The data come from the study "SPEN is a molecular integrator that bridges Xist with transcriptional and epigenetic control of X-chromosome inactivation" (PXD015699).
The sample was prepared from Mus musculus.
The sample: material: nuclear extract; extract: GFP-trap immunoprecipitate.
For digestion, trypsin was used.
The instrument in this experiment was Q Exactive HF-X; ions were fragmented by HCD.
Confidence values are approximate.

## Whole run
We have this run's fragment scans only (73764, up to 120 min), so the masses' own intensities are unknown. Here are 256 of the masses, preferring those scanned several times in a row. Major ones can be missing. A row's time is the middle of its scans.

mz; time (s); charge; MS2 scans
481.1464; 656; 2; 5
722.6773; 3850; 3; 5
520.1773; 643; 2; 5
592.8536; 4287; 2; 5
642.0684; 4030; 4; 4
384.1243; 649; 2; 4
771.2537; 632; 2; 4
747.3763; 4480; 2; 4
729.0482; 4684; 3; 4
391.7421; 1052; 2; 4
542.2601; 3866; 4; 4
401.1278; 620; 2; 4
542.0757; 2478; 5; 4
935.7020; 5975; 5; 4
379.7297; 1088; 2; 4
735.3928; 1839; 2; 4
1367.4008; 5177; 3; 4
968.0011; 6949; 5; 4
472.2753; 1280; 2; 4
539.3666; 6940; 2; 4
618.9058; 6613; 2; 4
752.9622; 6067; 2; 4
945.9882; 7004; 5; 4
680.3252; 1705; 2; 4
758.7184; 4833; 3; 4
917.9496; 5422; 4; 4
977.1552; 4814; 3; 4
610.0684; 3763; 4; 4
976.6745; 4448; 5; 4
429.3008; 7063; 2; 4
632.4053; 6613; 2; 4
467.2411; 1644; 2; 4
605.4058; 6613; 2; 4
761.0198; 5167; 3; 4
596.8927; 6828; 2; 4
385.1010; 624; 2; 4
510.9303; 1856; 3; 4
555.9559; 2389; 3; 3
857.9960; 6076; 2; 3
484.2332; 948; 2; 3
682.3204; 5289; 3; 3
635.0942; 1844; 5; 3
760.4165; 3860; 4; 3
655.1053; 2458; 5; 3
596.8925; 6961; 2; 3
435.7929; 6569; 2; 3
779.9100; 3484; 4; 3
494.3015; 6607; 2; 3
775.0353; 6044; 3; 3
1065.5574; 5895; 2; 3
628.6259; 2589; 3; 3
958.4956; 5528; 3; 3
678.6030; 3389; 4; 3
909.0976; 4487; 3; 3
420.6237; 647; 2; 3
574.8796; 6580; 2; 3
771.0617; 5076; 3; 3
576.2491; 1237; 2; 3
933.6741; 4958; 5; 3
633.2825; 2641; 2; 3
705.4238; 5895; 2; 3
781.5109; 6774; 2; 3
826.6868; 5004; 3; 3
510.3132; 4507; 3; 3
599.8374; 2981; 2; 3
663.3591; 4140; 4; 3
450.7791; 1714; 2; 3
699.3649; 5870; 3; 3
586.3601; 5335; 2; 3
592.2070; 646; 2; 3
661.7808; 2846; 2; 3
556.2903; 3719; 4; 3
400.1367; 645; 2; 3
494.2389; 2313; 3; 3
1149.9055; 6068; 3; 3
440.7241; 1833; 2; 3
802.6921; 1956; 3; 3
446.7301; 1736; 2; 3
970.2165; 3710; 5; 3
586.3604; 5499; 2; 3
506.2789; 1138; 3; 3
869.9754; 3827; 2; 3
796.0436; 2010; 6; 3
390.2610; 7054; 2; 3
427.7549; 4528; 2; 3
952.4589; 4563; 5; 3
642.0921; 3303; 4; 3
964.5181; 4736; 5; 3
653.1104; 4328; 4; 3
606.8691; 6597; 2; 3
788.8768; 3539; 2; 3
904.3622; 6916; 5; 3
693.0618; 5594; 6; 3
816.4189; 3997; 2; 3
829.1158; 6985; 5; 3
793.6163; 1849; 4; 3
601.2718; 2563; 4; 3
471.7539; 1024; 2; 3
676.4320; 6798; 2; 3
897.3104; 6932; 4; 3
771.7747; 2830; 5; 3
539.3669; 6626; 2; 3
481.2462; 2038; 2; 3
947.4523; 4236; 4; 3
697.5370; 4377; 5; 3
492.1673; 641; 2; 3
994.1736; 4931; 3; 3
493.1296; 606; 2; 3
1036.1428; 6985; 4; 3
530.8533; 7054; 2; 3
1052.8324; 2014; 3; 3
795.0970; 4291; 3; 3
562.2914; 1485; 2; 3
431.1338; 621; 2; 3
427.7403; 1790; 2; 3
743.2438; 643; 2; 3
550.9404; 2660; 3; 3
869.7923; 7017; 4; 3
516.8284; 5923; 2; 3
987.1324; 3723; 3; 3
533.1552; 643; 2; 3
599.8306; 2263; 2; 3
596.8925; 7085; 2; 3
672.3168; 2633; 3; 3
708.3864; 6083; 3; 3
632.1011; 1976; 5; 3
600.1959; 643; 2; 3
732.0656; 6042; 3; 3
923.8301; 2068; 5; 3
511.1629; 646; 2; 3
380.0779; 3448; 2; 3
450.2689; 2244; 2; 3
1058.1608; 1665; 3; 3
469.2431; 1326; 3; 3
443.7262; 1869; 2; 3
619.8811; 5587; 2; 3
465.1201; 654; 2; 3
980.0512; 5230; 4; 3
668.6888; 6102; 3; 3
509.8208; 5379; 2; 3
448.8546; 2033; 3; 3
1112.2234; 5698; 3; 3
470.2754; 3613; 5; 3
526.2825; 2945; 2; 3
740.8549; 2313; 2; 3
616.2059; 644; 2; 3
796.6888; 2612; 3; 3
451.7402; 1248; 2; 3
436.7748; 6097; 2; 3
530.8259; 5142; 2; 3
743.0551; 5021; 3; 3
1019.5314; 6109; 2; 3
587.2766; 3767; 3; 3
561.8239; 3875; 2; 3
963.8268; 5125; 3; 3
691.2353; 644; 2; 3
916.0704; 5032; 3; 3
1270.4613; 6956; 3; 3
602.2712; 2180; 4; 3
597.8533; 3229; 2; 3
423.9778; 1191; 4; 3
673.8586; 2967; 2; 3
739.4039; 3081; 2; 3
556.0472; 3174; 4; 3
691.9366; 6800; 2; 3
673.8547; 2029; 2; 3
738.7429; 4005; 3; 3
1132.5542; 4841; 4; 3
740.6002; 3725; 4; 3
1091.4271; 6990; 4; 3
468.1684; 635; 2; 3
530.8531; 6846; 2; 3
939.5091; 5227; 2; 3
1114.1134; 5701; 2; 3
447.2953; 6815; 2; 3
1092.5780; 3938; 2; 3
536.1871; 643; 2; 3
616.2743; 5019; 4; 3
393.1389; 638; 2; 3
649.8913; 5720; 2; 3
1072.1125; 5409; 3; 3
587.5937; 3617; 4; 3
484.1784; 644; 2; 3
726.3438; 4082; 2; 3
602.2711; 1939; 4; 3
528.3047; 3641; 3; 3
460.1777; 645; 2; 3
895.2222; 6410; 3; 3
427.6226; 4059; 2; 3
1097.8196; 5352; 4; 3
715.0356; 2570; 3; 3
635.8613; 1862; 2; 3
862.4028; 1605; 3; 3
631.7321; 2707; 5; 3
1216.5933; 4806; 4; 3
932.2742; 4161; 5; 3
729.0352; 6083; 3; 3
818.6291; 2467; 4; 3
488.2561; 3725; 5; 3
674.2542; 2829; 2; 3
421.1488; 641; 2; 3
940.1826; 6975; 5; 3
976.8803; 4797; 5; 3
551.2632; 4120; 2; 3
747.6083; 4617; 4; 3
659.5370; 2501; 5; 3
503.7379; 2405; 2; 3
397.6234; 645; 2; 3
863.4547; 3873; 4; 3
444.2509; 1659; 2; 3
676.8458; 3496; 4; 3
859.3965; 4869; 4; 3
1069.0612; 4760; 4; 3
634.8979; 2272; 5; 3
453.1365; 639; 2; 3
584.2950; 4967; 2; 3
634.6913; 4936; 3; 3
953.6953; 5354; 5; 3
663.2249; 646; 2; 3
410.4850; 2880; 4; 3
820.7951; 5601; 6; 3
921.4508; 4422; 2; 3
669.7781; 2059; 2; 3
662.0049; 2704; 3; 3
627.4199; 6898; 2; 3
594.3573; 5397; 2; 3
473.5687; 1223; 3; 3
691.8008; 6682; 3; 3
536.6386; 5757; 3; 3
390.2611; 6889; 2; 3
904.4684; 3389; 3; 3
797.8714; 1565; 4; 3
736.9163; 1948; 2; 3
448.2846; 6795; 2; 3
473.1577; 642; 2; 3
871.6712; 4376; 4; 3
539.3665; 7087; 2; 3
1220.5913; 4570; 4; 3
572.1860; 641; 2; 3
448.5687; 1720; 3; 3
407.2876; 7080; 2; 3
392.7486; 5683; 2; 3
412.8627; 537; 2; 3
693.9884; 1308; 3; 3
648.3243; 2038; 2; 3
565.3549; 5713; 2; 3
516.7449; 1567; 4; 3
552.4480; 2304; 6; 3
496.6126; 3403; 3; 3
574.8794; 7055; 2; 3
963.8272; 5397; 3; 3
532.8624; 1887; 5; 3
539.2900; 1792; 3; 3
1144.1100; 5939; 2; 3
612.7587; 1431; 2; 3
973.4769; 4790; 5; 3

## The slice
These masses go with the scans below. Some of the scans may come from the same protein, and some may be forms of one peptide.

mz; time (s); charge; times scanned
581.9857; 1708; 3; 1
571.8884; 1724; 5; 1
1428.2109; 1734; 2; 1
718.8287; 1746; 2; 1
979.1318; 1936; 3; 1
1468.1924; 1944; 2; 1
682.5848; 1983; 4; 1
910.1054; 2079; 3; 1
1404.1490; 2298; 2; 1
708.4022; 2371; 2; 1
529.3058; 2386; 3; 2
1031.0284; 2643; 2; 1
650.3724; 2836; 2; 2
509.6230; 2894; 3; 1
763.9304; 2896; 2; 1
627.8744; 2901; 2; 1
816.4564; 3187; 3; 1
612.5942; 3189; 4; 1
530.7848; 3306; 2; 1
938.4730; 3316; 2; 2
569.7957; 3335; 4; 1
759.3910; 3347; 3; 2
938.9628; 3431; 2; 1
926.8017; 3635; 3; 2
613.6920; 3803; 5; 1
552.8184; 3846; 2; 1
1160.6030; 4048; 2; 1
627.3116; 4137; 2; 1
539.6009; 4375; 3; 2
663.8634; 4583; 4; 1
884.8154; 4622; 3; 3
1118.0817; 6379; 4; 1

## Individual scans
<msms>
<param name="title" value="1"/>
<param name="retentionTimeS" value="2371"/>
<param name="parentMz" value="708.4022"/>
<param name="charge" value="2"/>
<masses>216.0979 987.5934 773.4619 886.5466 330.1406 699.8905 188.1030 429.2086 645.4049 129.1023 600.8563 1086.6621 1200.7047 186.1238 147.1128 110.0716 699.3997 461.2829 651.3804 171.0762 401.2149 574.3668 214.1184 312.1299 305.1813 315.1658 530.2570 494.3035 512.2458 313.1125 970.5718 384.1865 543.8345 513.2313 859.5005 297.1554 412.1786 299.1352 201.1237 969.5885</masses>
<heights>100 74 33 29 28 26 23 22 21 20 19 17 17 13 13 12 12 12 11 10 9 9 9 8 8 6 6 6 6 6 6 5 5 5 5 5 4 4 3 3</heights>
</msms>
Shortlist:
* NTNVTLQALRGTK (0.99)
Peak annotations:
216.0979: b2
987.5934: y9
773.4619: y7
886.5466: y8
330.1406: b3
699.8905: parent-NH3 2+
188.1030: a2
429.2086: b4
645.4049: y6
129.1023: y1-H2O
600.8563: y11 2+
1086.6621: y10
1200.7047: y11
186.1238: int(NV-CO)
147.1128: y1
699.3997: parent-H2O 2+
461.2829: y4
651.3804: y12 2+
401.2149: a4
574.3668: y5
214.1184: int(NV)
312.1299: b3-H2O
305.1813: y3
315.1658: int(TNV)
530.2570: b5
494.3035: y9 2+
512.2458: b5-H2O
313.1125: b3-NH3
970.5718: y9-NH3
543.8345: y10 2+
513.2313: b5-NH3
297.1554: int(TNV-H2O)
412.1786: b4-NH3
201.1237: int(VT)
969.5885: y9-H2O

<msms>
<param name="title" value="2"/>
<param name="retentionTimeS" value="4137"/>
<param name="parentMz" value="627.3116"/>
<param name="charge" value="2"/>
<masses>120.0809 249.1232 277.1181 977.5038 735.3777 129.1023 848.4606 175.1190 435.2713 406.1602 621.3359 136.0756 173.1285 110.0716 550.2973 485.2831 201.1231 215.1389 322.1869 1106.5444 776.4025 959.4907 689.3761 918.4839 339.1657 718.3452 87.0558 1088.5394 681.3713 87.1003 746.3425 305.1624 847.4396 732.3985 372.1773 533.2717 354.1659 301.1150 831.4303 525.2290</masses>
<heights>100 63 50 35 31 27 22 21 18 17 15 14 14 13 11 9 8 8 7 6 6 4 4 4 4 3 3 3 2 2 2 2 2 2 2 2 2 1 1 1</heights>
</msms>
Shortlist:
* FEELNADLFR (0.99)
Peak annotations:
120.0809: immonium F
249.1232: a2
277.1181: b2
977.5038: y8
735.3777: y6
848.4606: y7
175.1190: y1
435.2713: y3
406.1602: b3
621.3359: y5
550.2973: y4
322.1869: y2
1106.5444: y9
959.4907: y8-H2O
718.3452: y6-NH3
87.0558: immonium N
1088.5394: y9-H2O
305.1624: y2-NH3
372.1773: int(EEL)
533.2717: y4-NH3
354.1659: int(EEL-H2O)
301.1150: int(NAD)
831.4303: y7-NH3

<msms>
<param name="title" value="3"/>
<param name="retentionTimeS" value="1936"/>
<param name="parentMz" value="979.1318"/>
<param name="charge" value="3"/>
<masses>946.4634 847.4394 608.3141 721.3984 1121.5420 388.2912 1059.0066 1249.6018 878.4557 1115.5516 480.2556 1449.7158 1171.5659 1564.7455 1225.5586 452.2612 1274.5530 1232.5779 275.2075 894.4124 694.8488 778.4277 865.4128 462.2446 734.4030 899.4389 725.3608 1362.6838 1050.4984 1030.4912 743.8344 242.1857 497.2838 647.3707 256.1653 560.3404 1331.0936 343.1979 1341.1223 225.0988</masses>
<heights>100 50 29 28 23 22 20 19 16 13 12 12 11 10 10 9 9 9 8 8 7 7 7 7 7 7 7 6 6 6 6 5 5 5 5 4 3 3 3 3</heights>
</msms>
Shortlist:
* AALSHQLGS(ph)PSNKDSLQENGSSSGDLKK (0.95)
Peak annotations:
946.4634: parent-H3PO4 3+
847.4394: b9-H3PO4
608.3141: b6
721.3984: b7
1121.5420: y11
388.2912: y3
1059.0066: y21-H3PO4 2+
1249.6018: y12
878.4557: y9
1115.5516: y22-H3PO4 2+
480.2556: b5
1449.7158: y14
1564.7455: y15
452.2612: a5
1274.5530: b25 2+
1232.5779: y12-NH3
275.2075: y2
694.8488: b14-H3PO4 2+
462.2446: b5-H2O
734.4030: y7
725.3608: y14 2+
1362.6838: y13
1030.4912: y20-H3PO4 2+
743.8344: b14 2+
242.1857: int(LK)
647.3707: y6
256.1653: b3
560.3404: y5
1331.0936: b26 2+
343.1979: b4
225.0988: int(SH)

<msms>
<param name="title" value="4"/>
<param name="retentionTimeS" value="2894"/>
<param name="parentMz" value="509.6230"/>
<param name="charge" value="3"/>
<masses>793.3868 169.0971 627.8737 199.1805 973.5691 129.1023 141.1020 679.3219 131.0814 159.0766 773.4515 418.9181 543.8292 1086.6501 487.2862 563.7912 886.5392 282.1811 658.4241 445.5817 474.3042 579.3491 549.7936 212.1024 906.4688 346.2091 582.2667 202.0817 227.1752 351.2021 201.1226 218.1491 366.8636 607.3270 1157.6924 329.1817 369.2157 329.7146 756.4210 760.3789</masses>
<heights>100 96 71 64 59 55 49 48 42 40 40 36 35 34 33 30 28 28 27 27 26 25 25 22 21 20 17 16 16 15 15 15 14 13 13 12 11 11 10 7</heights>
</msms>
Shortlist:
* ASNPALSLDALKQAK (0.99)
Peak annotations:
169.0971: int(PA)
627.8737: y12 2+
973.5691: y9
129.1023: y1-H2O
141.1020: int(PA-CO)
131.0814: a2
159.0766: b2
773.4515: y7
418.9181: y12 3+
543.8292: y10 2+
1086.6501: y10
487.2862: y9 2+
886.5392: y8
282.1811: int(PAL)
658.4241: y6
474.3042: y4
579.3491: y11 2+
212.1024: int(NP)
346.2091: y3
202.0817: int(SN)
201.1226: y2-NH3
218.1491: y2
1157.6924: y11
329.1817: y3-NH3
369.2157: int(PALS)
329.7146: y6 2+
756.4210: y7-NH3

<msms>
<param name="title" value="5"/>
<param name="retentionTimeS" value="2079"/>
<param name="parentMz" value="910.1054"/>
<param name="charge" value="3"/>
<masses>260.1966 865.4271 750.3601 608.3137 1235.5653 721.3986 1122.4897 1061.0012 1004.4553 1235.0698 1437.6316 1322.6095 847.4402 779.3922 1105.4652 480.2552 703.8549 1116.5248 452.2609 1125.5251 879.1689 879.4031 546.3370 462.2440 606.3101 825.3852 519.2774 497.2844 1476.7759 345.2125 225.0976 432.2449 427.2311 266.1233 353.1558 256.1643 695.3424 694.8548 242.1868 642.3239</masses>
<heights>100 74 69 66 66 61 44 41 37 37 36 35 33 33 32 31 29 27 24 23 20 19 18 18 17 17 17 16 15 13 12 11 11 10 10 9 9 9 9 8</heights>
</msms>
Against scan 3, the neutral mass is about 207.08 Da lighter. Recurring here: that scan's b3, b5, b6 and b7.
Shortlist:
* AALSHQLGSPSNKDSLQEN(deam)GSSSGDLK (0.98)
Peak annotations:
260.1966: y2
750.3601: y8
608.3137: b6
1235.5653: y12
721.3986: b7
1122.4897: y11
1061.0012: y21 2+
1004.4553: y20 2+
1235.0698: b25 2+
1437.6316: y14
1322.6095: y13
847.4402: b9-H2O
1105.4652: y11-NH3
480.2552: b5
703.8549: b14 2+
1116.5248: y22-NH3 2+
452.2609: a5
462.2440: b5-H2O
606.3101: y6
519.2774: y5
225.0976: int(SH)
432.2449: y4
427.2311: int(PSNK)
266.1233: int(HQ)
353.1558: int(SHQ)
256.1643: b3
695.3424: b14-NH3 2+
694.8548: b14-H2O 2+
242.1868: y2-H2O

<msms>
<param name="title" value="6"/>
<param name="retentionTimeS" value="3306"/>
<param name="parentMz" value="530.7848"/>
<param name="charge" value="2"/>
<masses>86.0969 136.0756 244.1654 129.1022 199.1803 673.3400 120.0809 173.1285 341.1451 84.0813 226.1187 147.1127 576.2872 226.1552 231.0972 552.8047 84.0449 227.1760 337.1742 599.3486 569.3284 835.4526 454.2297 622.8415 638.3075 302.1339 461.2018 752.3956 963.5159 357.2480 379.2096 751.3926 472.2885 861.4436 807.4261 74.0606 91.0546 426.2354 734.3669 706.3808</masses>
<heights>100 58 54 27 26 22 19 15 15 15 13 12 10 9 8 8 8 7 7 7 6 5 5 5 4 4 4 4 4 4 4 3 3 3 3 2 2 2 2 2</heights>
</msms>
Shortlist:
* PQDISYLPK (0.99)
Peak annotations:
86.0969: immonium L/I
136.0756: immonium Y
244.1654: y2
129.1022: y1-H2O
341.1451: b3
84.0813: immonium K-NH3
226.1187: b2
147.1127: y1
226.1552: y2-H2O
84.0449: immonium Q-NH3
835.4526: y7
454.2297: b4
963.5159: y8
357.2480: y3
426.2354: a4

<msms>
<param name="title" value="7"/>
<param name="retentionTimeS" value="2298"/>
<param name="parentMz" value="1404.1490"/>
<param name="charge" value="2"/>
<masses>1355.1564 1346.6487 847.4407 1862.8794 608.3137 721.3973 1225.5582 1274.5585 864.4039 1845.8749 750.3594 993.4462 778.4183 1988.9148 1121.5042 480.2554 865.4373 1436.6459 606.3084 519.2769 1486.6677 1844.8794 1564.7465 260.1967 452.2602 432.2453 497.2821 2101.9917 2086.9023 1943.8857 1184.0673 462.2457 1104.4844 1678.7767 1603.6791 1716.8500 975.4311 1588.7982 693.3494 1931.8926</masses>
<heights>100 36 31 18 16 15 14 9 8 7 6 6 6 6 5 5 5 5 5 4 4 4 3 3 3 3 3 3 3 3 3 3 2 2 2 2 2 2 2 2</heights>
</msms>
Against scan 3, this peptide measures about 128.09 Da lighter. Shared peaks include that scan's b5, b6, b7 and b25 2+. Moved by the same mass: that scan's y3 to 260.1967 (y2 here), y5 to 432.2453 (y4 here), y6 to 519.2769 (y5 here), y7 to 606.3084 (y6 here), y9 to 750.3594 (y8 here).
Shortlist:
* AALSHQLGS(ph)PSNKDSLQENGSSSGDLK (0.95)
Peak annotations:
1355.1564: parent-H3PO4 2+
847.4407: b9-H3PO4
1862.8794: y18
608.3137: b6
721.3973: b7
1274.5585: b25 2+
864.4039: y9
750.3594: y8
993.4462: y10
778.4183: b8
1988.9148: y20-H3PO4
1121.5042: y11
480.2554: b5
1436.6459: y14
606.3084: y6
519.2769: y5
1486.6677: b14
1564.7465: y15
260.1967: y2
452.2602: a5
432.2453: y4
2101.9917: y21-H3PO4
2086.9023: y20
1943.8857: b18
1184.0673: y23-H3PO4 2+
462.2457: b5-H2O
1104.4844: y11-NH3
1678.7767: y16
1716.8500: b17-H3PO4
975.4311: y10-H2O
1588.7982: b16-H3PO4
1931.8926: y19-H3PO4

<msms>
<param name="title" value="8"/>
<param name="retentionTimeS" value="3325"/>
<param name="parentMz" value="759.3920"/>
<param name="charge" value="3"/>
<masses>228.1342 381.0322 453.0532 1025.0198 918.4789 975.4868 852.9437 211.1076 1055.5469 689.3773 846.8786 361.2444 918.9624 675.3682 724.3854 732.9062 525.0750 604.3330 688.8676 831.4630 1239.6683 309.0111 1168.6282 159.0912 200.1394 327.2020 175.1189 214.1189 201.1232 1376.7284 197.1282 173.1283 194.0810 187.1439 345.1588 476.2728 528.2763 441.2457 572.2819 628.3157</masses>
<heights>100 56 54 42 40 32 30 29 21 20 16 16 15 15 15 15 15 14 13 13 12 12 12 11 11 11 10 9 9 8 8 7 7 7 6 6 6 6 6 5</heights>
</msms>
Shortlist:
* VQVNMWAAHALHSGVAGADTLK (0.99)
Peak annotations:
228.1342: b2
1025.0198: y20 2+
975.4868: y19 2+
852.9437: y17 2+
211.1076: b2-NH3
1055.5469: y11
361.2444: y3
675.3682: y7
724.3854: y15 2+
604.3330: y6
688.8676: y14 2+
831.4630: y9
1239.6683: y13
1168.6282: y12
159.0912: immonium W
200.1394: a2
327.2020: b3
214.1189: int(VN)
1376.7284: y14
345.1588: int(VNM)
476.2728: y4
528.2763: y11 2+
441.2457: b4
572.2819: b5

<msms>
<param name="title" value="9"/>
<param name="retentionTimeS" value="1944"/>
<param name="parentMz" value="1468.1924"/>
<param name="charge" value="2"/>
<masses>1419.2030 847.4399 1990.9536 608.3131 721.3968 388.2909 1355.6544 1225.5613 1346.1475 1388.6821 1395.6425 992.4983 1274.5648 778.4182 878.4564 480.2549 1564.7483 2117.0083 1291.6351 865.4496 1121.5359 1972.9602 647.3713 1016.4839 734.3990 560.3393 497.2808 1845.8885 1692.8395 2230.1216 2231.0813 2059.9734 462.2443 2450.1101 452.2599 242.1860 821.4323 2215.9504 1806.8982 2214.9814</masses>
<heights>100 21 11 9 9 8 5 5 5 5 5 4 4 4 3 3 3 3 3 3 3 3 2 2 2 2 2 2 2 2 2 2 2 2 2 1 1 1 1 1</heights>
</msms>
The same neutral mass as scan 3, at another charge and at about the same time. The peaks in common include scan 3's b7, y3, y5, y6, y7, y9, y11 and y15.
Shortlist:
* AALSHQLGS(ph)PSNKDSLQENGSSSGDLKK (0.70)
* AALSHQLGSPS(ph)NKDSLQENGSSSGDLKK (0.25)
The doubt is over which residue is modified.
Peak annotations, assuming the first:
1419.2030: parent-H3PO4 2+
847.4399: b9-H3PO4
1990.9536: y19
608.3131: b6
721.3968: b7
388.2909: y3
1225.5613: b25-H3PO4 2+
1346.1475: b27-H3PO4 2+
1388.6821: b14-H3PO4
992.4983: y10
778.4182: b8
878.4564: y9
480.2549: b5
1564.7483: y15
2117.0083: y21-H3PO4
1121.5359: y11
1972.9602: y19-H2O
647.3713: y6
734.3990: y7
560.3393: y5
1845.8885: b18-H3PO4
1692.8395: y16
2059.9734: y20-H3PO4
462.2443: b5-H2O
2450.1101: b25-H3PO4
452.2599: a5
242.1860: int(LK)
821.4323: y8
2214.9814: y21

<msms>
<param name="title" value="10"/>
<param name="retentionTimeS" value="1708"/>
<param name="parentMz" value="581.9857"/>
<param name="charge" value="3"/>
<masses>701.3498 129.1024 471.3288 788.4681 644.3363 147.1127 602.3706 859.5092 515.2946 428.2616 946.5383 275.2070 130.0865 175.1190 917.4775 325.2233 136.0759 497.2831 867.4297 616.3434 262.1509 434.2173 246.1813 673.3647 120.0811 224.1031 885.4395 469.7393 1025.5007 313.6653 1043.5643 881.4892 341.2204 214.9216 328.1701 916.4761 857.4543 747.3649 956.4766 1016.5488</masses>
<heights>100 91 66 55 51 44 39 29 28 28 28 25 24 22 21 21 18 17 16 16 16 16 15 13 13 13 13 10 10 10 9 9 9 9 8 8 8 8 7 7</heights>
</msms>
Shortlist:
* RATVSEGPSASVMPVKK (0.99)
Peak annotations:
701.3498: b7
129.1024: y1-H2O
471.3288: y4
788.4681: y7
644.3363: b6
147.1127: y1
602.3706: y5
859.5092: y8
515.2946: b5
428.2616: b4
946.5383: y9
275.2070: y2
130.0865: y1-NH3
325.2233: int(PVK)
497.2831: b5-H2O
867.4297: b9-H2O
616.3434: a6
434.2173: b9-H2O 2+
673.3647: a7
885.4395: b9
469.7393: b10-H2O 2+
1025.5007: b11-H2O
313.6653: b6-H2O 2+
328.1701: int(VMP)
956.4766: b10

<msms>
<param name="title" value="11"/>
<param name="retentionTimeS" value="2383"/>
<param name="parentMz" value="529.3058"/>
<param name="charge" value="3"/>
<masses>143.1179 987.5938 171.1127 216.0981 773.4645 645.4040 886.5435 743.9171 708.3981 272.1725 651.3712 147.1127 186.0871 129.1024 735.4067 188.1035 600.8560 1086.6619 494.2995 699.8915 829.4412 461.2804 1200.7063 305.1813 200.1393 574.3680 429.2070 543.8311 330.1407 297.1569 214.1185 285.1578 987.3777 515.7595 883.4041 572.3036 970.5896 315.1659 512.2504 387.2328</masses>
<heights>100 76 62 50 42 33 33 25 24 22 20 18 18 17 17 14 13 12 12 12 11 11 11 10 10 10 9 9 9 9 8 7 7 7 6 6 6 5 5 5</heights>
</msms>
Relative to scan 1, the neutral mass is about 170.11 Da heavier. Recurring here: scan 1's y8, y9, y9 2+, y10, y10 2+, y11, y11 2+ and y12 2+.
Shortlist:
* VANTNVTLQALRGTK (0.99)
Peak annotations:
143.1179: a2
987.5938: y9
171.1127: b2
216.0981: int(NT)
773.4645: y7
645.4040: y6
886.5435: y8
743.9171: y14 2+
708.3981: y13 2+
651.3712: y12 2+
147.1127: y1
186.0871: int(AN)
129.1024: y1-H2O
735.4067: y14-NH3 2+
188.1035: int(NT-CO)
600.8560: y11 2+
1086.6619: y10
494.2995: y9 2+
699.8915: y13-NH3 2+
461.2804: y4
1200.7063: y11
305.1813: y3
574.3680: y5
429.2070: int(NTNV)
543.8311: y10 2+
330.1407: int(NTN)
297.1569: int(TNV-H2O)
214.1185: int(NV)
285.1578: b3
315.1659: int(TNV)
387.2328: y7 2+

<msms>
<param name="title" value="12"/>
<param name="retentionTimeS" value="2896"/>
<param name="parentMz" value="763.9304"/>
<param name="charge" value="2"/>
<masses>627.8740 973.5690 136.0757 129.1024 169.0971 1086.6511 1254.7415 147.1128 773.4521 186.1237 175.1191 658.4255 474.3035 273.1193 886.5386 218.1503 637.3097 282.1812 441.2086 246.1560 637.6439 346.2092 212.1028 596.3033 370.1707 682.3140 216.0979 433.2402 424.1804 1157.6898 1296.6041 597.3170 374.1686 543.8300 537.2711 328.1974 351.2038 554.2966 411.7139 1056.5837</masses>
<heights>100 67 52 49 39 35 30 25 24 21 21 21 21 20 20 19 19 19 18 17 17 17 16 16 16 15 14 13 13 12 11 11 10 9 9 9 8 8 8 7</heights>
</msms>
The same neutral mass as scan 4, in a different charge state and at about the same time. The peaks in common include that scan's y6, y7, y8, y9, y10, y10 2+, y11 and y12 2+.
Shortlist:
* ASNPALSLDALKQAK (0.99)
Peak annotations:
627.8740: y12 2+
973.5690: y9
129.1024: y1-H2O
169.0971: int(PA)
1086.6511: y10
1254.7415: y12
147.1128: y1
773.4521: y7
658.4255: y6
474.3035: y4
273.1193: b3
886.5386: y8
218.1503: y2
282.1812: int(PAL)
441.2086: b5
346.2092: y3
212.1028: int(NP)
370.1707: b4
424.1804: b5-NH3
1157.6898: y11
543.8300: y10 2+
537.2711: b6-NH3
328.1974: y3-H2O
554.2966: b6

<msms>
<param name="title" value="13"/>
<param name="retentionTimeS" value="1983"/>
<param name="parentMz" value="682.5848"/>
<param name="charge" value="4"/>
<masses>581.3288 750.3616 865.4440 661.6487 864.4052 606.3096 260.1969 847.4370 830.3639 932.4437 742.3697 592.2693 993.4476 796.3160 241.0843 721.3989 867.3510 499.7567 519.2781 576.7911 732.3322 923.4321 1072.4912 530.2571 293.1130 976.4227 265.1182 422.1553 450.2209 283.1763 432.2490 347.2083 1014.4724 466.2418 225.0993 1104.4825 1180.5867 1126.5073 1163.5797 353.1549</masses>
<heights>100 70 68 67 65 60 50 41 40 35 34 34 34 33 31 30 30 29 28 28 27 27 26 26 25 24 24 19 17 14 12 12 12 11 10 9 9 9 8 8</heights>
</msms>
Against scan 5, this peptide measures about 0.98 Da lighter. Shared peaks include scan 5's b7, y2, y4, y5, y6 and y8.
Shortlist:
* AALSHQLGSPSNKDSLQENGSSSGDLK (0.90)
Peak annotations:
750.3616: y8
865.4440: b9
864.4052: y9
606.3096: y6
260.1969: y2
847.4370: b9-H2O
993.4476: y10
721.3989: b7
519.2781: y5
923.4321: y18-NH3 2+
976.4227: y10-NH3
432.2490: y4
466.2418: int(LSHQ)
225.0993: int(SH)
1104.4825: y11-NH3
1163.5797: b12
353.1549: int(SHQ)

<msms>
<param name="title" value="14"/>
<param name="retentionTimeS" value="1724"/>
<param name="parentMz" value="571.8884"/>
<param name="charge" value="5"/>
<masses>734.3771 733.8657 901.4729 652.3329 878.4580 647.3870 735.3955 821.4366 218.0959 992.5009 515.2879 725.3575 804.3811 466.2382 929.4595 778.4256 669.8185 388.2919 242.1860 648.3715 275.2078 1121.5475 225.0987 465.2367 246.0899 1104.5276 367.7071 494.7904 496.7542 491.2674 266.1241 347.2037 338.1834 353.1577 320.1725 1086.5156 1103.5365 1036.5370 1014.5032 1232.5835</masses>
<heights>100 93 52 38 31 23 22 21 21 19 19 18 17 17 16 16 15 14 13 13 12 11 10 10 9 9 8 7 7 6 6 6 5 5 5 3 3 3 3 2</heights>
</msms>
Against scan 3, the neutral mass is about 79.97 Da lighter. The peaks in common include scan 3's y2, y3, y9, y11 and y14 2+.
Shortlist:
* AALSHQLGSPSNKDSLQENGSSSGDLKK (0.90)
Peak annotations:
878.4580: y9
821.4366: y8
992.5009: y10
725.3575: y14 2+
466.2382: int(LSHQ)
778.4256: b8
388.2919: y3
275.2078: y2
1121.5475: y11
367.7071: y7 2+
496.7542: y10 2+
338.1834: int(LSH)
353.1577: int(SHQ)
320.1725: int(LSH-H2O)
1103.5365: y11-H2O
1232.5835: y12-NH3

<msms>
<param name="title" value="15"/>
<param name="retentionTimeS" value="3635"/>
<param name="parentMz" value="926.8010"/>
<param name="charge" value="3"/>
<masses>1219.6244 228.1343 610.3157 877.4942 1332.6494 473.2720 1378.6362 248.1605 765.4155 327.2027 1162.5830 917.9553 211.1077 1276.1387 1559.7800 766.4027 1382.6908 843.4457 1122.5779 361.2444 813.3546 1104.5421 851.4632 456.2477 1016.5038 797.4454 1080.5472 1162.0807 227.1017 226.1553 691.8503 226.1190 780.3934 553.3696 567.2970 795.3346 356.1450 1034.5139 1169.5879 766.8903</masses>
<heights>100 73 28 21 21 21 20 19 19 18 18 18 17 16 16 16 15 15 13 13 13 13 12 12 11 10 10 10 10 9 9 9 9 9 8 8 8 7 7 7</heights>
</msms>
Shortlist:
* VQVEYKGETKSFYPEEVSSMVLTK (0.99)
Peak annotations:
1219.6244: y11
228.1343: b2
610.3157: y11 2+
248.1605: y2
765.4155: y7
327.2027: b3
1162.5830: y20 2+ M+1
211.1077: b2-NH3
1276.1387: y22 2+
1559.7800: b13
1382.6908: y12
1122.5779: y10
361.2444: y3
456.2477: b4
1016.5038: y18 2+
1080.5472: y19 2+
1162.0807: y20 2+
227.1017: int(PE)
691.8503: y12 2+
780.3934: b13 2+
356.1450: int(PEE)
1034.5139: b9

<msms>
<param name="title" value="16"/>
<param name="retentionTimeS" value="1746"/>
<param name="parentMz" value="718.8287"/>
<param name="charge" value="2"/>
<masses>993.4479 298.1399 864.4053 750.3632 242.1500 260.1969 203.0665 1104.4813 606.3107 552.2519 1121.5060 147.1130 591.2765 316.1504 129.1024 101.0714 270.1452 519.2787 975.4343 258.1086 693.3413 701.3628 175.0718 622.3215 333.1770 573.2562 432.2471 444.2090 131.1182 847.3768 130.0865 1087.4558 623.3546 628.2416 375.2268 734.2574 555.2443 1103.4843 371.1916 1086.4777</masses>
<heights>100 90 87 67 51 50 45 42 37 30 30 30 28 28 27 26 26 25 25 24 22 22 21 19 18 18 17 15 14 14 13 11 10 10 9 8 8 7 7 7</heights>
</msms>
Relative to scan 13, the neutral mass is about 1290.67 Da lighter. Shared peaks include scan 13's y2, y4, y5, y6, y8, y9 and y10.
Shortlist:
* DSLQENGSSSGDLK (0.99)
Peak annotations:
993.4479: y10
298.1399: b3-H2O
864.4053: y9
750.3632: y8
242.1500: int(LQ)
260.1969: y2
203.0665: b2
1104.4813: y11-NH3
606.3107: y6
552.2519: y11-H2O 2+
1121.5060: y11
147.1130: y1
316.1504: b3
129.1024: y1-H2O
101.0714: immonium Q
519.2787: y5
975.4343: y10-H2O
258.1086: int(QE)
693.3413: y7
175.0718: a2
573.2562: b5
432.2471: y4
444.2090: b4
847.3768: y9-NH3
130.0865: y1-NH3
375.2268: y3
555.2443: b5-H2O
371.1916: int(LQE)

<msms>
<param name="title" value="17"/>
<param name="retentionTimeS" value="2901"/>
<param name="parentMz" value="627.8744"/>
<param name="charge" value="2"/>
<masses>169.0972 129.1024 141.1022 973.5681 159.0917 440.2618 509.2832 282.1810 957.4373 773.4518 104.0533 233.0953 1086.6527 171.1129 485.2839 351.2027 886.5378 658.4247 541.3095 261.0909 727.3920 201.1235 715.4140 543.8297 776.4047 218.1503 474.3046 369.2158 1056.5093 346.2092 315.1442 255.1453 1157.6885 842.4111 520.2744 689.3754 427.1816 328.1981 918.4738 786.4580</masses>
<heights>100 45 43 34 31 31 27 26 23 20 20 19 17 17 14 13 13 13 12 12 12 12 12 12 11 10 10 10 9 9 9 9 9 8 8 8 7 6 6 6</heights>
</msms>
Relative to scan 12, this peptide measures about 272.11 Da lighter. Recurring here: that scan's y4, y6, y7, y8, y9, y10, y10 2+ and y11. Moved by the same mass: scan 12's b5 to 169.0972 (b2 here), b6 to 282.1810 (b3 here).
Shortlist:
* PALSLDALKQAK (0.99)
Peak annotations:
169.0972: b2
129.1024: y1-H2O
141.1022: a2
973.5681: y9
282.1810: b3
773.4518: y7
1086.6527: y10
351.2027: b4-H2O
886.5378: y8
658.4247: y6
201.1235: y2-NH3
543.8297: y10 2+
218.1503: y2
474.3046: y4
369.2158: b4
346.2092: y3
1157.6885: y11
328.1981: y3-H2O

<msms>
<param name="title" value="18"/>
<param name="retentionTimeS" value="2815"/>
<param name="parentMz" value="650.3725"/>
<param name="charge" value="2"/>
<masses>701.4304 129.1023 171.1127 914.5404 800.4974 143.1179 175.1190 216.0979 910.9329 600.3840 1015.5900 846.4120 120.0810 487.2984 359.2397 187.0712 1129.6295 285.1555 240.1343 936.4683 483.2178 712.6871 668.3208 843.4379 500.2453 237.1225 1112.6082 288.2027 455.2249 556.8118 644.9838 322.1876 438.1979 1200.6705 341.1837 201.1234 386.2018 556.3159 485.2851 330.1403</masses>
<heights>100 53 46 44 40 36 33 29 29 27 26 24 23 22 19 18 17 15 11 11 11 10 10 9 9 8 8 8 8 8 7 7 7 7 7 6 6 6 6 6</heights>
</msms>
Against scan 11, this peptide measures about 286.17 Da lighter. Recurring here: scan 11's b2 and b3. Moved by the same mass: scan 11's y4 to 175.1190 (y1 here), y5 to 288.2027 (y2 here), y6 to 359.2397 (y3 here), y7 to 487.2984 (y4 here), y8 to 600.3840 (y5 here).
Shortlist:
* VANTNVTLQALR (0.99)
Peak annotations:
701.4304: y6
171.1127: b2
914.5404: y8
800.4974: y7
143.1179: a2
175.1190: y1
216.0979: int(NT)
600.3840: y5
1015.5900: y9
487.2984: y4
359.2397: y3
1129.6295: y10
285.1555: b3
483.2178: b5-NH3
500.2453: b5
1112.6082: y10-NH3
288.2027: y2
556.8118: y10-NH3 2+
1200.6705: y11
201.1234: int(VT)
386.2018: b4
556.3159: y10-H2O 2+
330.1403: int(NTN)

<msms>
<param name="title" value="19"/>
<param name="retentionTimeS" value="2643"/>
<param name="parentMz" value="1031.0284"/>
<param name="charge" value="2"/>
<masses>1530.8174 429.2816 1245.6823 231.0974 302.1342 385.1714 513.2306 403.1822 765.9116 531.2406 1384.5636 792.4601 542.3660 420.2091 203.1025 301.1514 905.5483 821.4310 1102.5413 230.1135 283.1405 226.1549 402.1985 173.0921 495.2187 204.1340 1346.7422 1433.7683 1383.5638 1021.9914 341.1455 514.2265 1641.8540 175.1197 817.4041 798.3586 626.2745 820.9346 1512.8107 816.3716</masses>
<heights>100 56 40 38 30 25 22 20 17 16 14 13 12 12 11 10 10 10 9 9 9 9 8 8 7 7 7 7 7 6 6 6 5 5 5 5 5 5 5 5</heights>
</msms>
Shortlist:
* TEATQPSTPQDISYLPKGK (0.99)
Peak annotations:
1530.8174: y14
429.2816: y4
1245.6823: y11
231.0974: b2
302.1342: b3
385.1714: b4-H2O
513.2306: b5-H2O
403.1822: b4
765.9116: y14 2+
531.2406: b5
792.4601: y7
542.3660: y5
203.1025: a2
301.1514: int(ATQ)
905.5483: y8
821.4310: y15-NH3 2+
230.1135: int(TQ)
283.1405: int(ATQ-H2O)
226.1549: int(PK)
173.0921: int(AT)
204.1340: y2
1346.7422: y12
1433.7683: y13
341.1455: int(PQD)
1641.8540: y15-NH3
798.3586: b8-H2O
626.2745: int(PSTPQD)
820.9346: y15-H2O 2+
1512.8107: y14-H2O
816.3716: b8

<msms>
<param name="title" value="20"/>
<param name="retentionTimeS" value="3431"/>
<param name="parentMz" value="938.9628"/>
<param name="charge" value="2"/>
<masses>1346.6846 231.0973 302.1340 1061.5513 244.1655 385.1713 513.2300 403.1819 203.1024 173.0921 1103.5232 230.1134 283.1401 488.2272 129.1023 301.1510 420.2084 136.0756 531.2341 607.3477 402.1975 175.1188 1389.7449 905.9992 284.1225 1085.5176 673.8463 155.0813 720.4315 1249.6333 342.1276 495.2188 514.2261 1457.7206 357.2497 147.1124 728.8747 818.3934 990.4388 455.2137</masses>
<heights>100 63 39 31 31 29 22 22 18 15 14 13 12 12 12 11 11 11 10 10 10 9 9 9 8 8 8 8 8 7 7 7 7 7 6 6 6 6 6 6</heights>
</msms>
Relative to scan 19, the neutral mass is about 184.13 Da lighter. Shared peaks include scan 19's b2, b3 and b4. Moved by the same mass, divided by the ion's charge: that scan's y11 to 1061.5513 (y9 here), y13 to 1249.6333 (y11 here), y14 to 1346.6846 (y12 here), y14 2+ to 673.8463 (y12 2+ here).
Shortlist:
* TEATQPSTPQ(deam)DISYLPK (0.95)
Peak annotations:
1346.6846: y12
231.0973: b2
302.1340: b3
1061.5513: y9
244.1655: y2
385.1713: b4-H2O
513.2300: b5-H2O
403.1819: b4
203.1024: a2
173.0921: int(AT)
230.1134: int(TQ)
283.1401: int(ATQ-H2O)
129.1023: y1-H2O
301.1510: int(ATQ)
136.0756: immonium Y
607.3477: y5
284.1225: b3-H2O
673.8463: y12 2+
155.0813: int(AT-H2O)
720.4315: y6
1249.6333: y11
342.1276: int(PQ(deam)D)
1457.7206: y13-NH3
357.2497: y3
147.1124: y1
728.8747: y13-H2O 2+
455.2137: int(PQ(deam)DI)

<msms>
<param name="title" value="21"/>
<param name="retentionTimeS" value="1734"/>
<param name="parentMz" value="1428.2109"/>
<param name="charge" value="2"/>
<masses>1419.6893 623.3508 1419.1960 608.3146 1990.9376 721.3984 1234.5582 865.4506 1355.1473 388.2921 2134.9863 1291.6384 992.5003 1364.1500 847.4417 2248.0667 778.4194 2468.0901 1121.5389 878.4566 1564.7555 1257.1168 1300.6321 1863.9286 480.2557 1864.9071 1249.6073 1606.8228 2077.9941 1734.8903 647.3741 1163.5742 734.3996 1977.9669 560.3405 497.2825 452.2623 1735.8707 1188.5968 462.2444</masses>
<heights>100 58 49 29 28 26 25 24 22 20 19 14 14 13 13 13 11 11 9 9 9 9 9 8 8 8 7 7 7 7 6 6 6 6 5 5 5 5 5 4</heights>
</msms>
The same neutral mass as scan 14, in a different charge state and at about the same time. The peaks in common include that scan's b8, y3, y9, y10 and y11.
Shortlist:
* AALSHQLGSPSNKDSLQENGSSSGDLKK (0.99)
Peak annotations:
1419.6893: parent-NH3 2+
1419.1960: parent-H2O 2+
608.3146: b6
1990.9376: y19
721.3984: b7
1234.5582: b25 2+
865.4506: b9
1355.1473: b27 2+
388.2921: y3
2134.9863: y21
1291.6384: y25-H2O 2+
992.5003: y10
847.4417: b9-H2O
2248.0667: y22
778.4194: b8
2468.0901: b25
1121.5389: y11
878.4566: y9
1564.7555: y15
1257.1168: y24 2+
1300.6321: y25 2+
1863.9286: b18
480.2557: b5
1249.6073: y12
1606.8228: b16
2077.9941: y20
1734.8903: b17
647.3741: y6
1163.5742: b12
734.3996: y7
1977.9669: b19
560.3405: y5
452.2623: a5
1188.5968: y23 2+
462.2444: b5-H2O

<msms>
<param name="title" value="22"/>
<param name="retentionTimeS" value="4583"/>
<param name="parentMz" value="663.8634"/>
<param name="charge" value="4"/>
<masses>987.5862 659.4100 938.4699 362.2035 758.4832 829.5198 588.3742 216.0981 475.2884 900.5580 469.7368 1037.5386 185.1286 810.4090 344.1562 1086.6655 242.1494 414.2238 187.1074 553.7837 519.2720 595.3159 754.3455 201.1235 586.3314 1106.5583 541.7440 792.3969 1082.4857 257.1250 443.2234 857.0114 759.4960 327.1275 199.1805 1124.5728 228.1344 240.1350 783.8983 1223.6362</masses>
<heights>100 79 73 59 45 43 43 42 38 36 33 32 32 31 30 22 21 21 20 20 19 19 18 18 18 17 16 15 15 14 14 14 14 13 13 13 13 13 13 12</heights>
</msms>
Shortlist:
* ALSSHVSQQVSVSQQVSAAVALLSQK (0.99)
Peak annotations:
987.5862: y10
659.4100: y6
938.4699: b9
362.2035: y3
758.4832: y7
829.5198: y8
588.3742: y5
216.0981: int(SQ)
475.2884: y4
900.5580: y9
469.7368: b9 2+
1037.5386: b10
185.1286: b2
810.4090: b8
344.1562: int(SQQ)
1086.6655: y11
242.1494: int(AAV)
187.1074: int(VS)
553.7837: b11-H2O 2+
519.2720: b10 2+
595.3159: b6
201.1235: int(LS)
1106.5583: b11-H2O
792.3969: b8-H2O
257.1250: int(QQ)
443.2234: int(VSQQ)
1124.5728: b11
228.1344: int(QV)
783.8983: b15 2+
1223.6362: b12

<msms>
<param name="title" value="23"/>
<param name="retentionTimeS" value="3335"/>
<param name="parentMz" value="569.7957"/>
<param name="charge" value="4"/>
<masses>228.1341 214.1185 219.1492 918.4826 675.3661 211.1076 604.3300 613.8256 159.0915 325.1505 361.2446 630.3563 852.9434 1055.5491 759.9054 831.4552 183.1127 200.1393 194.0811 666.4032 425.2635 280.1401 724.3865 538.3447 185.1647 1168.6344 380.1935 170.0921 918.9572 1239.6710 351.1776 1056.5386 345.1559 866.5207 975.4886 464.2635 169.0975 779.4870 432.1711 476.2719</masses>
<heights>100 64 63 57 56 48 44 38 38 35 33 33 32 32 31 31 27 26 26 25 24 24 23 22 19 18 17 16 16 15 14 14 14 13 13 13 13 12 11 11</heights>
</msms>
The same neutral mass as scan 8, at another charge and at about the same time. The peaks in common include that scan's y7, y9, y11, y12, y13, y15 2+, y17 2+ and y19 2+.
Shortlist:
* VQVNMWAAHALHSGVAGADTLK (0.99)
Peak annotations:
228.1341: b2
214.1185: int(VN)
918.4826: y10
675.3661: y7
211.1076: b2-NH3
604.3300: y6
159.0915: immonium W
361.2446: y3
852.9434: y17 2+
1055.5491: y11
759.9054: y16 2+
831.4552: y9
200.1393: a2
280.1401: int(AAH)
724.3865: y15 2+
1168.6344: y12
1239.6710: y13
351.1776: int(AAHA)
975.4886: y19 2+
432.1711: int(NMW)
476.2719: y4

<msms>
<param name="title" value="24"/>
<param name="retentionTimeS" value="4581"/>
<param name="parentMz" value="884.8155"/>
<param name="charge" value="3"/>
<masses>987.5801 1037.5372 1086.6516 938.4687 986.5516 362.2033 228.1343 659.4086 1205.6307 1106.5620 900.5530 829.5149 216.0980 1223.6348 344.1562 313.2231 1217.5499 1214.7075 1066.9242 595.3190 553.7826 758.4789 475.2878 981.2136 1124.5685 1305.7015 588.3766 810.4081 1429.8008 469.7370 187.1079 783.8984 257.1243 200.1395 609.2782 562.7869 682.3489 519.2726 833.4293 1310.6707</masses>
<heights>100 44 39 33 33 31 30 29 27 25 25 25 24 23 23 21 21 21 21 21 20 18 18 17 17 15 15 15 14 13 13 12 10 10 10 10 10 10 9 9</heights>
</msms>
Same neutral mass as scan 22, in a different charge state and at about the same time. Recurring here: that scan's y4, y5, y6, y7, y8, y9, y10 and y11.
Shortlist:
* ALSSHVSQQVSVSQQVSAAVALLSQK (0.99)
Peak annotations:
987.5801: y10
1037.5372: b10
1086.6516: y11
938.4687: b9
362.2033: y3
228.1343: int(QV)
659.4086: y6
1205.6307: b12-H2O
1106.5620: b11-H2O
900.5530: y9
829.5149: y8
216.0980: int(SQ)
1223.6348: b12
344.1562: int(SQQ)
1214.7075: y12
595.3190: b6
553.7826: b11-H2O 2+
758.4789: y7
475.2878: y4
1124.5685: b11
588.3766: y5
810.4081: b8
1429.8008: y14
469.7370: b9 2+
187.1079: int(VS)
783.8984: b15 2+
257.1243: int(QQ)
200.1395: int(QV-CO)
562.7869: b11 2+
682.3489: b7
519.2726: b10 2+
833.4293: b16 2+
1310.6707: b13

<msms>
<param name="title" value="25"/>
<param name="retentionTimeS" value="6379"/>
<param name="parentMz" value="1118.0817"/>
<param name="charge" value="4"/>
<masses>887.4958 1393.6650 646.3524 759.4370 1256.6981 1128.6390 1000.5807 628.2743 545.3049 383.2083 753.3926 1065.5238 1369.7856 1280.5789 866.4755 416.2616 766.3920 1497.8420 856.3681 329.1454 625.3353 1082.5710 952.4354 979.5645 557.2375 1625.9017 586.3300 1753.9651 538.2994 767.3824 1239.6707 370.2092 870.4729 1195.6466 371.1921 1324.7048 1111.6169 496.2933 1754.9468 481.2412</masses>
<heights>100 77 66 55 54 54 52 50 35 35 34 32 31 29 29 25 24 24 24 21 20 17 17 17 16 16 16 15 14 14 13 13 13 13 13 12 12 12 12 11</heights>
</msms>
Shortlist:
* GAEAPMAPMPAAQGIPWVLEQILCLQQQQLQQIQLTEQIR (0.90)
Peak annotations:
887.4958: y7
1393.6650: b15
646.3524: y5
759.4370: y6
1256.6981: y10
1128.6390: y9
1000.5807: y8
628.2743: b7
545.3049: y4
383.2083: int(PWV)
753.3926: int(PWVLEQ)
1369.7856: y11
1280.5789: b14
416.2616: y3
1497.8420: y12
856.3681: b9
329.1454: b4
625.3353: int(PWVLE)
557.2375: b6
1625.9017: y13
1753.9651: y14
538.2994: int(PAAQGI)
1239.6707: y10-NH3
370.2092: int(LQQ)
870.4729: y7-NH3
371.1921: int(LEQ)
1111.6169: y9-NH3
496.2933: int(IPWV)

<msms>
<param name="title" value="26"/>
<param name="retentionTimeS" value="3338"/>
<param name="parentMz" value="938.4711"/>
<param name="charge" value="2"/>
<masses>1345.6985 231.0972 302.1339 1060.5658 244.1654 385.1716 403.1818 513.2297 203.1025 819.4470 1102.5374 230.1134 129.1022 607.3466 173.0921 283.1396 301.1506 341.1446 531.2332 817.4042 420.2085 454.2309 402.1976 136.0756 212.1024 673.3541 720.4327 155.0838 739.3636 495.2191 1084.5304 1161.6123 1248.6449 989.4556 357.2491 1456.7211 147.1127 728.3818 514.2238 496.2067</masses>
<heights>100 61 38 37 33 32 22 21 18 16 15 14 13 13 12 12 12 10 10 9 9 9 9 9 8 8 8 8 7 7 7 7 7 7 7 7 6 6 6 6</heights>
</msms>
Against scan 20, this peptide measures about 0.98 Da lighter. Shared peaks include that scan's b2, b3, b4, y1, y2, y3, y5 and y6. Shifted by that mass, divided by the ion's charge: that scan's y9 to 1060.5658, y11 to 1248.6449, y12 to 1345.6985, y12 2+ to 673.3541.
Shortlist:
* TEATQPSTPQDISYLPK (0.99)
Peak annotations:
1345.6985: y12
231.0972: b2
302.1339: b3
1060.5658: y9
244.1654: y2
385.1716: b4-H2O
403.1818: b4
513.2297: b5-H2O
203.1025: a2
230.1134: int(TQ)
129.1022: y1-H2O
607.3466: y5
173.0921: int(AT)
283.1396: int(ATQ-H2O)
301.1506: int(ATQ)
341.1446: int(PQD)
454.2309: int(PQDI)
136.0756: immonium Y
212.1024: int(TQ-H2O)
673.3541: y12 2+
720.4327: y6
1161.6123: y10
1248.6449: y11
357.2491: y3
1456.7211: y13-NH3
147.1127: y1
728.3818: y13-H2O 2+

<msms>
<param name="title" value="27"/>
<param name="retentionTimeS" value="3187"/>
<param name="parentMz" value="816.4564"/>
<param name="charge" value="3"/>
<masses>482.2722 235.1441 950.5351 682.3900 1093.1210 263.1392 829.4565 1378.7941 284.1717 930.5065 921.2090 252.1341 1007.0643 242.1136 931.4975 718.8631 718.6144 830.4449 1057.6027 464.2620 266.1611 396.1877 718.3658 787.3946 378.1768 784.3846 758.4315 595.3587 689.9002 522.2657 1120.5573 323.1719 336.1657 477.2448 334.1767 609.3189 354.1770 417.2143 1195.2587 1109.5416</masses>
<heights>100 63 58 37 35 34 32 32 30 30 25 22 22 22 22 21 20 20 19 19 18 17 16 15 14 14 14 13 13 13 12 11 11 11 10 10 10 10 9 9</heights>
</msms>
Shortlist:
* YVATLGVEVHPLVFHTNRGPIK (0.90)
Peak annotations:
235.1441: a2
950.5351: y17 2+
1093.1210: y20 2+
263.1392: b2
1378.7941: b13
930.5065: b17-H2O 2+
1007.0643: y18 2+
1057.6027: y19 2+
758.4315: y13 2+
689.9002: b13 2+
334.1767: b3
417.2143: b4-H2O

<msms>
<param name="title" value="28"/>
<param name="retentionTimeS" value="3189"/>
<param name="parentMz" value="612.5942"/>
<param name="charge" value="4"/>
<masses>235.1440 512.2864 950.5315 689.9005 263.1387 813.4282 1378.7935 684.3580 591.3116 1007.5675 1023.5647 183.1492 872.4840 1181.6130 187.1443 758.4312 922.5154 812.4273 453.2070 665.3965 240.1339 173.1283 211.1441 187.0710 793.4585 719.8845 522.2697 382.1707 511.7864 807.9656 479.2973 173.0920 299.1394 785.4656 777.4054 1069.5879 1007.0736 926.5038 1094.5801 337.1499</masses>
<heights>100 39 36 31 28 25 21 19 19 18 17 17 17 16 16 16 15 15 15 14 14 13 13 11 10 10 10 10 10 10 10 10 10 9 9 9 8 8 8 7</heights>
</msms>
Same neutral mass as scan 27, in a different charge state and at about the same time. Recurring here: scan 27's b2, b13, b13 2+, y13 2+, y17 2+ and y18 2+.
Shortlist:
* YVATLGVEVHPLVFHTNRGPIK (0.99)
Peak annotations:
235.1440: a2
950.5315: y17 2+
689.9005: b13 2+
263.1387: b2
1378.7935: b13
1007.5675: y18 2+ M+1
183.1492: int(PL-CO)
872.4840: y15 2+
758.4312: y13 2+
922.5154: y8
211.1441: int(PL)
807.9656: y14 2+
173.0920: int(AT)
785.4656: y7
1069.5879: b10
1007.0736: y18 2+
1094.5801: b20 2+
Likely also present: EGVNASVSSDVQSVFKGK, 3+, precursor 613.31. Ions: b2 187.0710, y4 479.2973, y6 665.3965, y7 793.4585, y11 1181.6130

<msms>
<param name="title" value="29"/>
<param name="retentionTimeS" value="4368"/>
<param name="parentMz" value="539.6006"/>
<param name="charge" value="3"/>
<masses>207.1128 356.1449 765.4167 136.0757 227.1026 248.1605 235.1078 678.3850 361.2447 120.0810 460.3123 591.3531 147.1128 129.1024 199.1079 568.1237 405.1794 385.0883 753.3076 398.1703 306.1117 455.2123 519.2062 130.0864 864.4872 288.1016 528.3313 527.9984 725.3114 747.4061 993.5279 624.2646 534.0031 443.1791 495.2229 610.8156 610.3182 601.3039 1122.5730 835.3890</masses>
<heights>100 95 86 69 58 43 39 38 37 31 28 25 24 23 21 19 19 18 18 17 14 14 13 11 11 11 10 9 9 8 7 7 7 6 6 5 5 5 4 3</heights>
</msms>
Relative to scan 15, the neutral mass is about 1161.60 Da lighter. Shared peaks include that scan's y2, y3, y7, y10 and y11 2+. Moved by the same mass: that scan's b13 to 398.1703 (b3 here).
Shortlist:
* SFYPEEVSSMVLTK (0.99)
Peak annotations:
207.1128: a2
356.1449: int(PEE)
765.4167: y7
136.0757: immonium Y
227.1026: int(PE)
248.1605: y2
235.1078: b2
678.3850: y6
361.2447: y3
120.0810: immonium F
460.3123: y4
591.3531: y5
147.1128: y1
129.1024: y1-H2O
199.1079: int(PE-CO)
405.1794: int(VSSM)
753.3076: b6
398.1703: b3
306.1117: int(SSM)
455.2123: int(PEEV)
519.2062: int(YPEE)
130.0864: y1-NH3
864.4872: y8
288.1016: int(SSM-H2O)
725.3114: a6
747.4061: y7-H2O
993.5279: y9
624.2646: b5
495.2229: b4
610.8156: y11 2+ M+1
610.3182: y11 2+
601.3039: y11-H2O 2+
1122.5730: y10

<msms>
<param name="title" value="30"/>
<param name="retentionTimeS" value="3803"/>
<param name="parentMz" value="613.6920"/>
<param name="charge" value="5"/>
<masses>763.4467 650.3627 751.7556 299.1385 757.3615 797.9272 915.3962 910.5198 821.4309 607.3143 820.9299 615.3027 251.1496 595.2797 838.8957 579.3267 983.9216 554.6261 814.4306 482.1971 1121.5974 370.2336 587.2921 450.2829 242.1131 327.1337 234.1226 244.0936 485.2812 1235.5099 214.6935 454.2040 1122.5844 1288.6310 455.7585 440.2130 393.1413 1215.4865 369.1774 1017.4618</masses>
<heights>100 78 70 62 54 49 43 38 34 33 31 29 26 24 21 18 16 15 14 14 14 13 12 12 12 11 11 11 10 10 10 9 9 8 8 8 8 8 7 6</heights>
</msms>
Shortlist:
* STAGDTHLGGEDFDNRMVNHFIAEFKR (0.60)
Peak annotations:
763.4467: y6
650.3627: y5
299.1385: b4-H2O
910.5198: y7
579.3267: y4
554.6261: y13 3+
450.2829: y3
242.1131: b3-H2O
244.0936: int(AGD)
455.7585: y7 2+

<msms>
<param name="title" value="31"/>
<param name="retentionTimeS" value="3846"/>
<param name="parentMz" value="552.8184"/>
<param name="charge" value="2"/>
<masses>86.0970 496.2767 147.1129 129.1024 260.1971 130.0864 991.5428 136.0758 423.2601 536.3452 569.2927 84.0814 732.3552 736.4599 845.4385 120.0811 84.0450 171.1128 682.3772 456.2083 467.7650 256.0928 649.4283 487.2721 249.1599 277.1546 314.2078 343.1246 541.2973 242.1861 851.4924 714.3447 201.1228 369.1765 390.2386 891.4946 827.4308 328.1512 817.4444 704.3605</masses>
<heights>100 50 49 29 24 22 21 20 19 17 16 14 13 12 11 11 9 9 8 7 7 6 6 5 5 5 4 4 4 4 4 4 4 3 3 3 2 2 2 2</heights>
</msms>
Shortlist:
* LGT(-h2o)DSILYLK (0.80)
* LGTD(-h2o)SILYLK (0.10)
The doubt is over which residue is modified.
Peak annotations, assuming the first:
86.0970: immonium L/I
496.2767: y9 2+
147.1129: y1
129.1024: y1-H2O
260.1971: y2
130.0864: y1-NH3
991.5428: y9
136.0758: immonium Y
423.2601: y3
536.3452: y4
569.2927: b6
84.0814: immonium K-NH3
736.4599: y6
845.4385: b8
171.1128: b2
682.3772: b7
456.2083: b5
467.7650: y8 2+
256.0928: int(GT(-h2o)D)
649.4283: y5
487.2721: y9-H2O 2+
249.1599: int(LY-CO)
277.1546: int(LY)
314.2078: int(SIL)
343.1246: int(GT(-h2o)DS)
541.2973: a6
242.1861: y2-H2O
851.4924: y7
201.1228: int(SI)
369.1765: b4
390.2386: int(ILY)
827.4308: b8-H2O
817.4444: a8

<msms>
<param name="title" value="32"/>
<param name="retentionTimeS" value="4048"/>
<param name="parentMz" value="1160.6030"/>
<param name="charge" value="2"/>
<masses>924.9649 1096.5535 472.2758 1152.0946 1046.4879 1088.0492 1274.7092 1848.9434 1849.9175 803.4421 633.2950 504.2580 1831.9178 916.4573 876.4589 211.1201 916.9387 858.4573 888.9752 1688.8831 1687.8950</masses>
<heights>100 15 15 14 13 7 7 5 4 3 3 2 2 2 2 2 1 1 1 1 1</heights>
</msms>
Shortlist:
* ARFEELNADLFRGTLDPVEK (0.90)
Peak annotations:
924.9649: b16 2+
472.2758: y4
1152.0946: parent-NH3 2+
1046.4879: b9
1274.7092: y11
633.2950: b5
504.2580: b4
916.4573: b16-NH3 2+
211.1201: b2-NH3
858.4573: y8
1687.8950: y15

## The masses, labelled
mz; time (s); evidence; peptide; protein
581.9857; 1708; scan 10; RATVSEGPSASVMPVKK; Pip5k1a
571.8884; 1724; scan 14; AALSHQLGSPSNKDSLQENGSSSGDLKK; Sall4
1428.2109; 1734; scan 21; AALSHQLGSPSNKDSLQENGSSSGDLKK; Sall4
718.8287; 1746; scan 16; DSLQENGSSSGDLK; Sall4
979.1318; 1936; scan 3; AALSHQLGS(ph)PSNKDSLQENGSSSGDLKK; Sall4
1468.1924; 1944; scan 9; AALSHQLGS(ph)PSNKDSLQENGSSSGDLKK (site uncertain); Sall4
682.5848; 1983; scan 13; AALSHQLGSPSNKDSLQENGSSSGDLK; Sall4
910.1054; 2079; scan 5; AALSHQLGSPSNKDSLQEN(deam)GSSSGDLK; Sall4
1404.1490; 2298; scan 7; AALSHQLGS(ph)PSNKDSLQENGSSSGDLK; Sall4
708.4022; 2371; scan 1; NTNVTLQALRGTK; Sall4
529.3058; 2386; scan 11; VANTNVTLQALRGTK; Sall4
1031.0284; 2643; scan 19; TEATQPSTPQDISYLPKGK; Sall4
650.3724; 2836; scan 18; VANTNVTLQALR; Sall4
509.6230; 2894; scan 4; ASNPALSLDALKQAK; Sall4
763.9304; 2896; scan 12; ASNPALSLDALKQAK; Sall4
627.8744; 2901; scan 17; PALSLDALKQAK; Sall4
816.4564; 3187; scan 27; YVATLGVEVHPLVFHTNRGPIK; Ran
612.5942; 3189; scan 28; YVATLGVEVHPLVFHTNRGPIK; Ran
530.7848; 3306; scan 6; PQDISYLPK; Sall4
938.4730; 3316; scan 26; TEATQPSTPQDISYLPK; Sall4
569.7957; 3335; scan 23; VQVNMWAAHALHSGVAGADTLK; Sall4
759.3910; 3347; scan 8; VQVNMWAAHALHSGVAGADTLK; Sall4
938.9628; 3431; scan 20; TEATQPSTPQ(deam)DISYLPK; Sall4
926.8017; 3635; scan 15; VQVEYKGETKSFYPEEVSSMVLTK; Hspa8
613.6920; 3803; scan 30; STAGDTHLGGEDFDNRMVNHFIAEFKR (uncertain); Hspa8, if the peptide is right
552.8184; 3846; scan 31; LGT(-h2o)DSILYLK (site uncertain); Sall4
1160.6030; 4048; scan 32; ARFEELNADLFRGTLDPVEK; Hspa8
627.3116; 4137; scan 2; FEELNADLFR; Hspa8 (or a close relative)
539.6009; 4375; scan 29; SFYPEEVSSMVLTK; Hspa8
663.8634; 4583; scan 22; ALSSHVSQQVSVSQQVSAAVALLSQK; Sall4
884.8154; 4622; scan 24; ALSSHVSQQVSVSQQVSAAVALLSQK; Sall4
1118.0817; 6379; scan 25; GAEAPMAPMPAAQGIPWVLEQILCLQQQQLQQIQLTEQIR; Sall4

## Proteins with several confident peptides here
- Scans 1, 3, 4, 5, 6, 7, 8, 9, 11, 12, 13, 14, 16, 17, 18, 19, 20, 21, 22, 23, 24, 25, 26 and 31: 15 peptides of Sal-like protein 4 (Sall4, Q8BX22). These scans cover residues 114-185 and 192-294 of its 1067 residues.
- Scans 2, 15, 29 and 32: 4 peptides of Heat shock cognate 71 kDa protein (Hspa8, P63017). These scans cover residues 103-126 and 300-319 of its 646 residues. 1 of the peptides could also come from a close relative. Scan 30 may belong here too.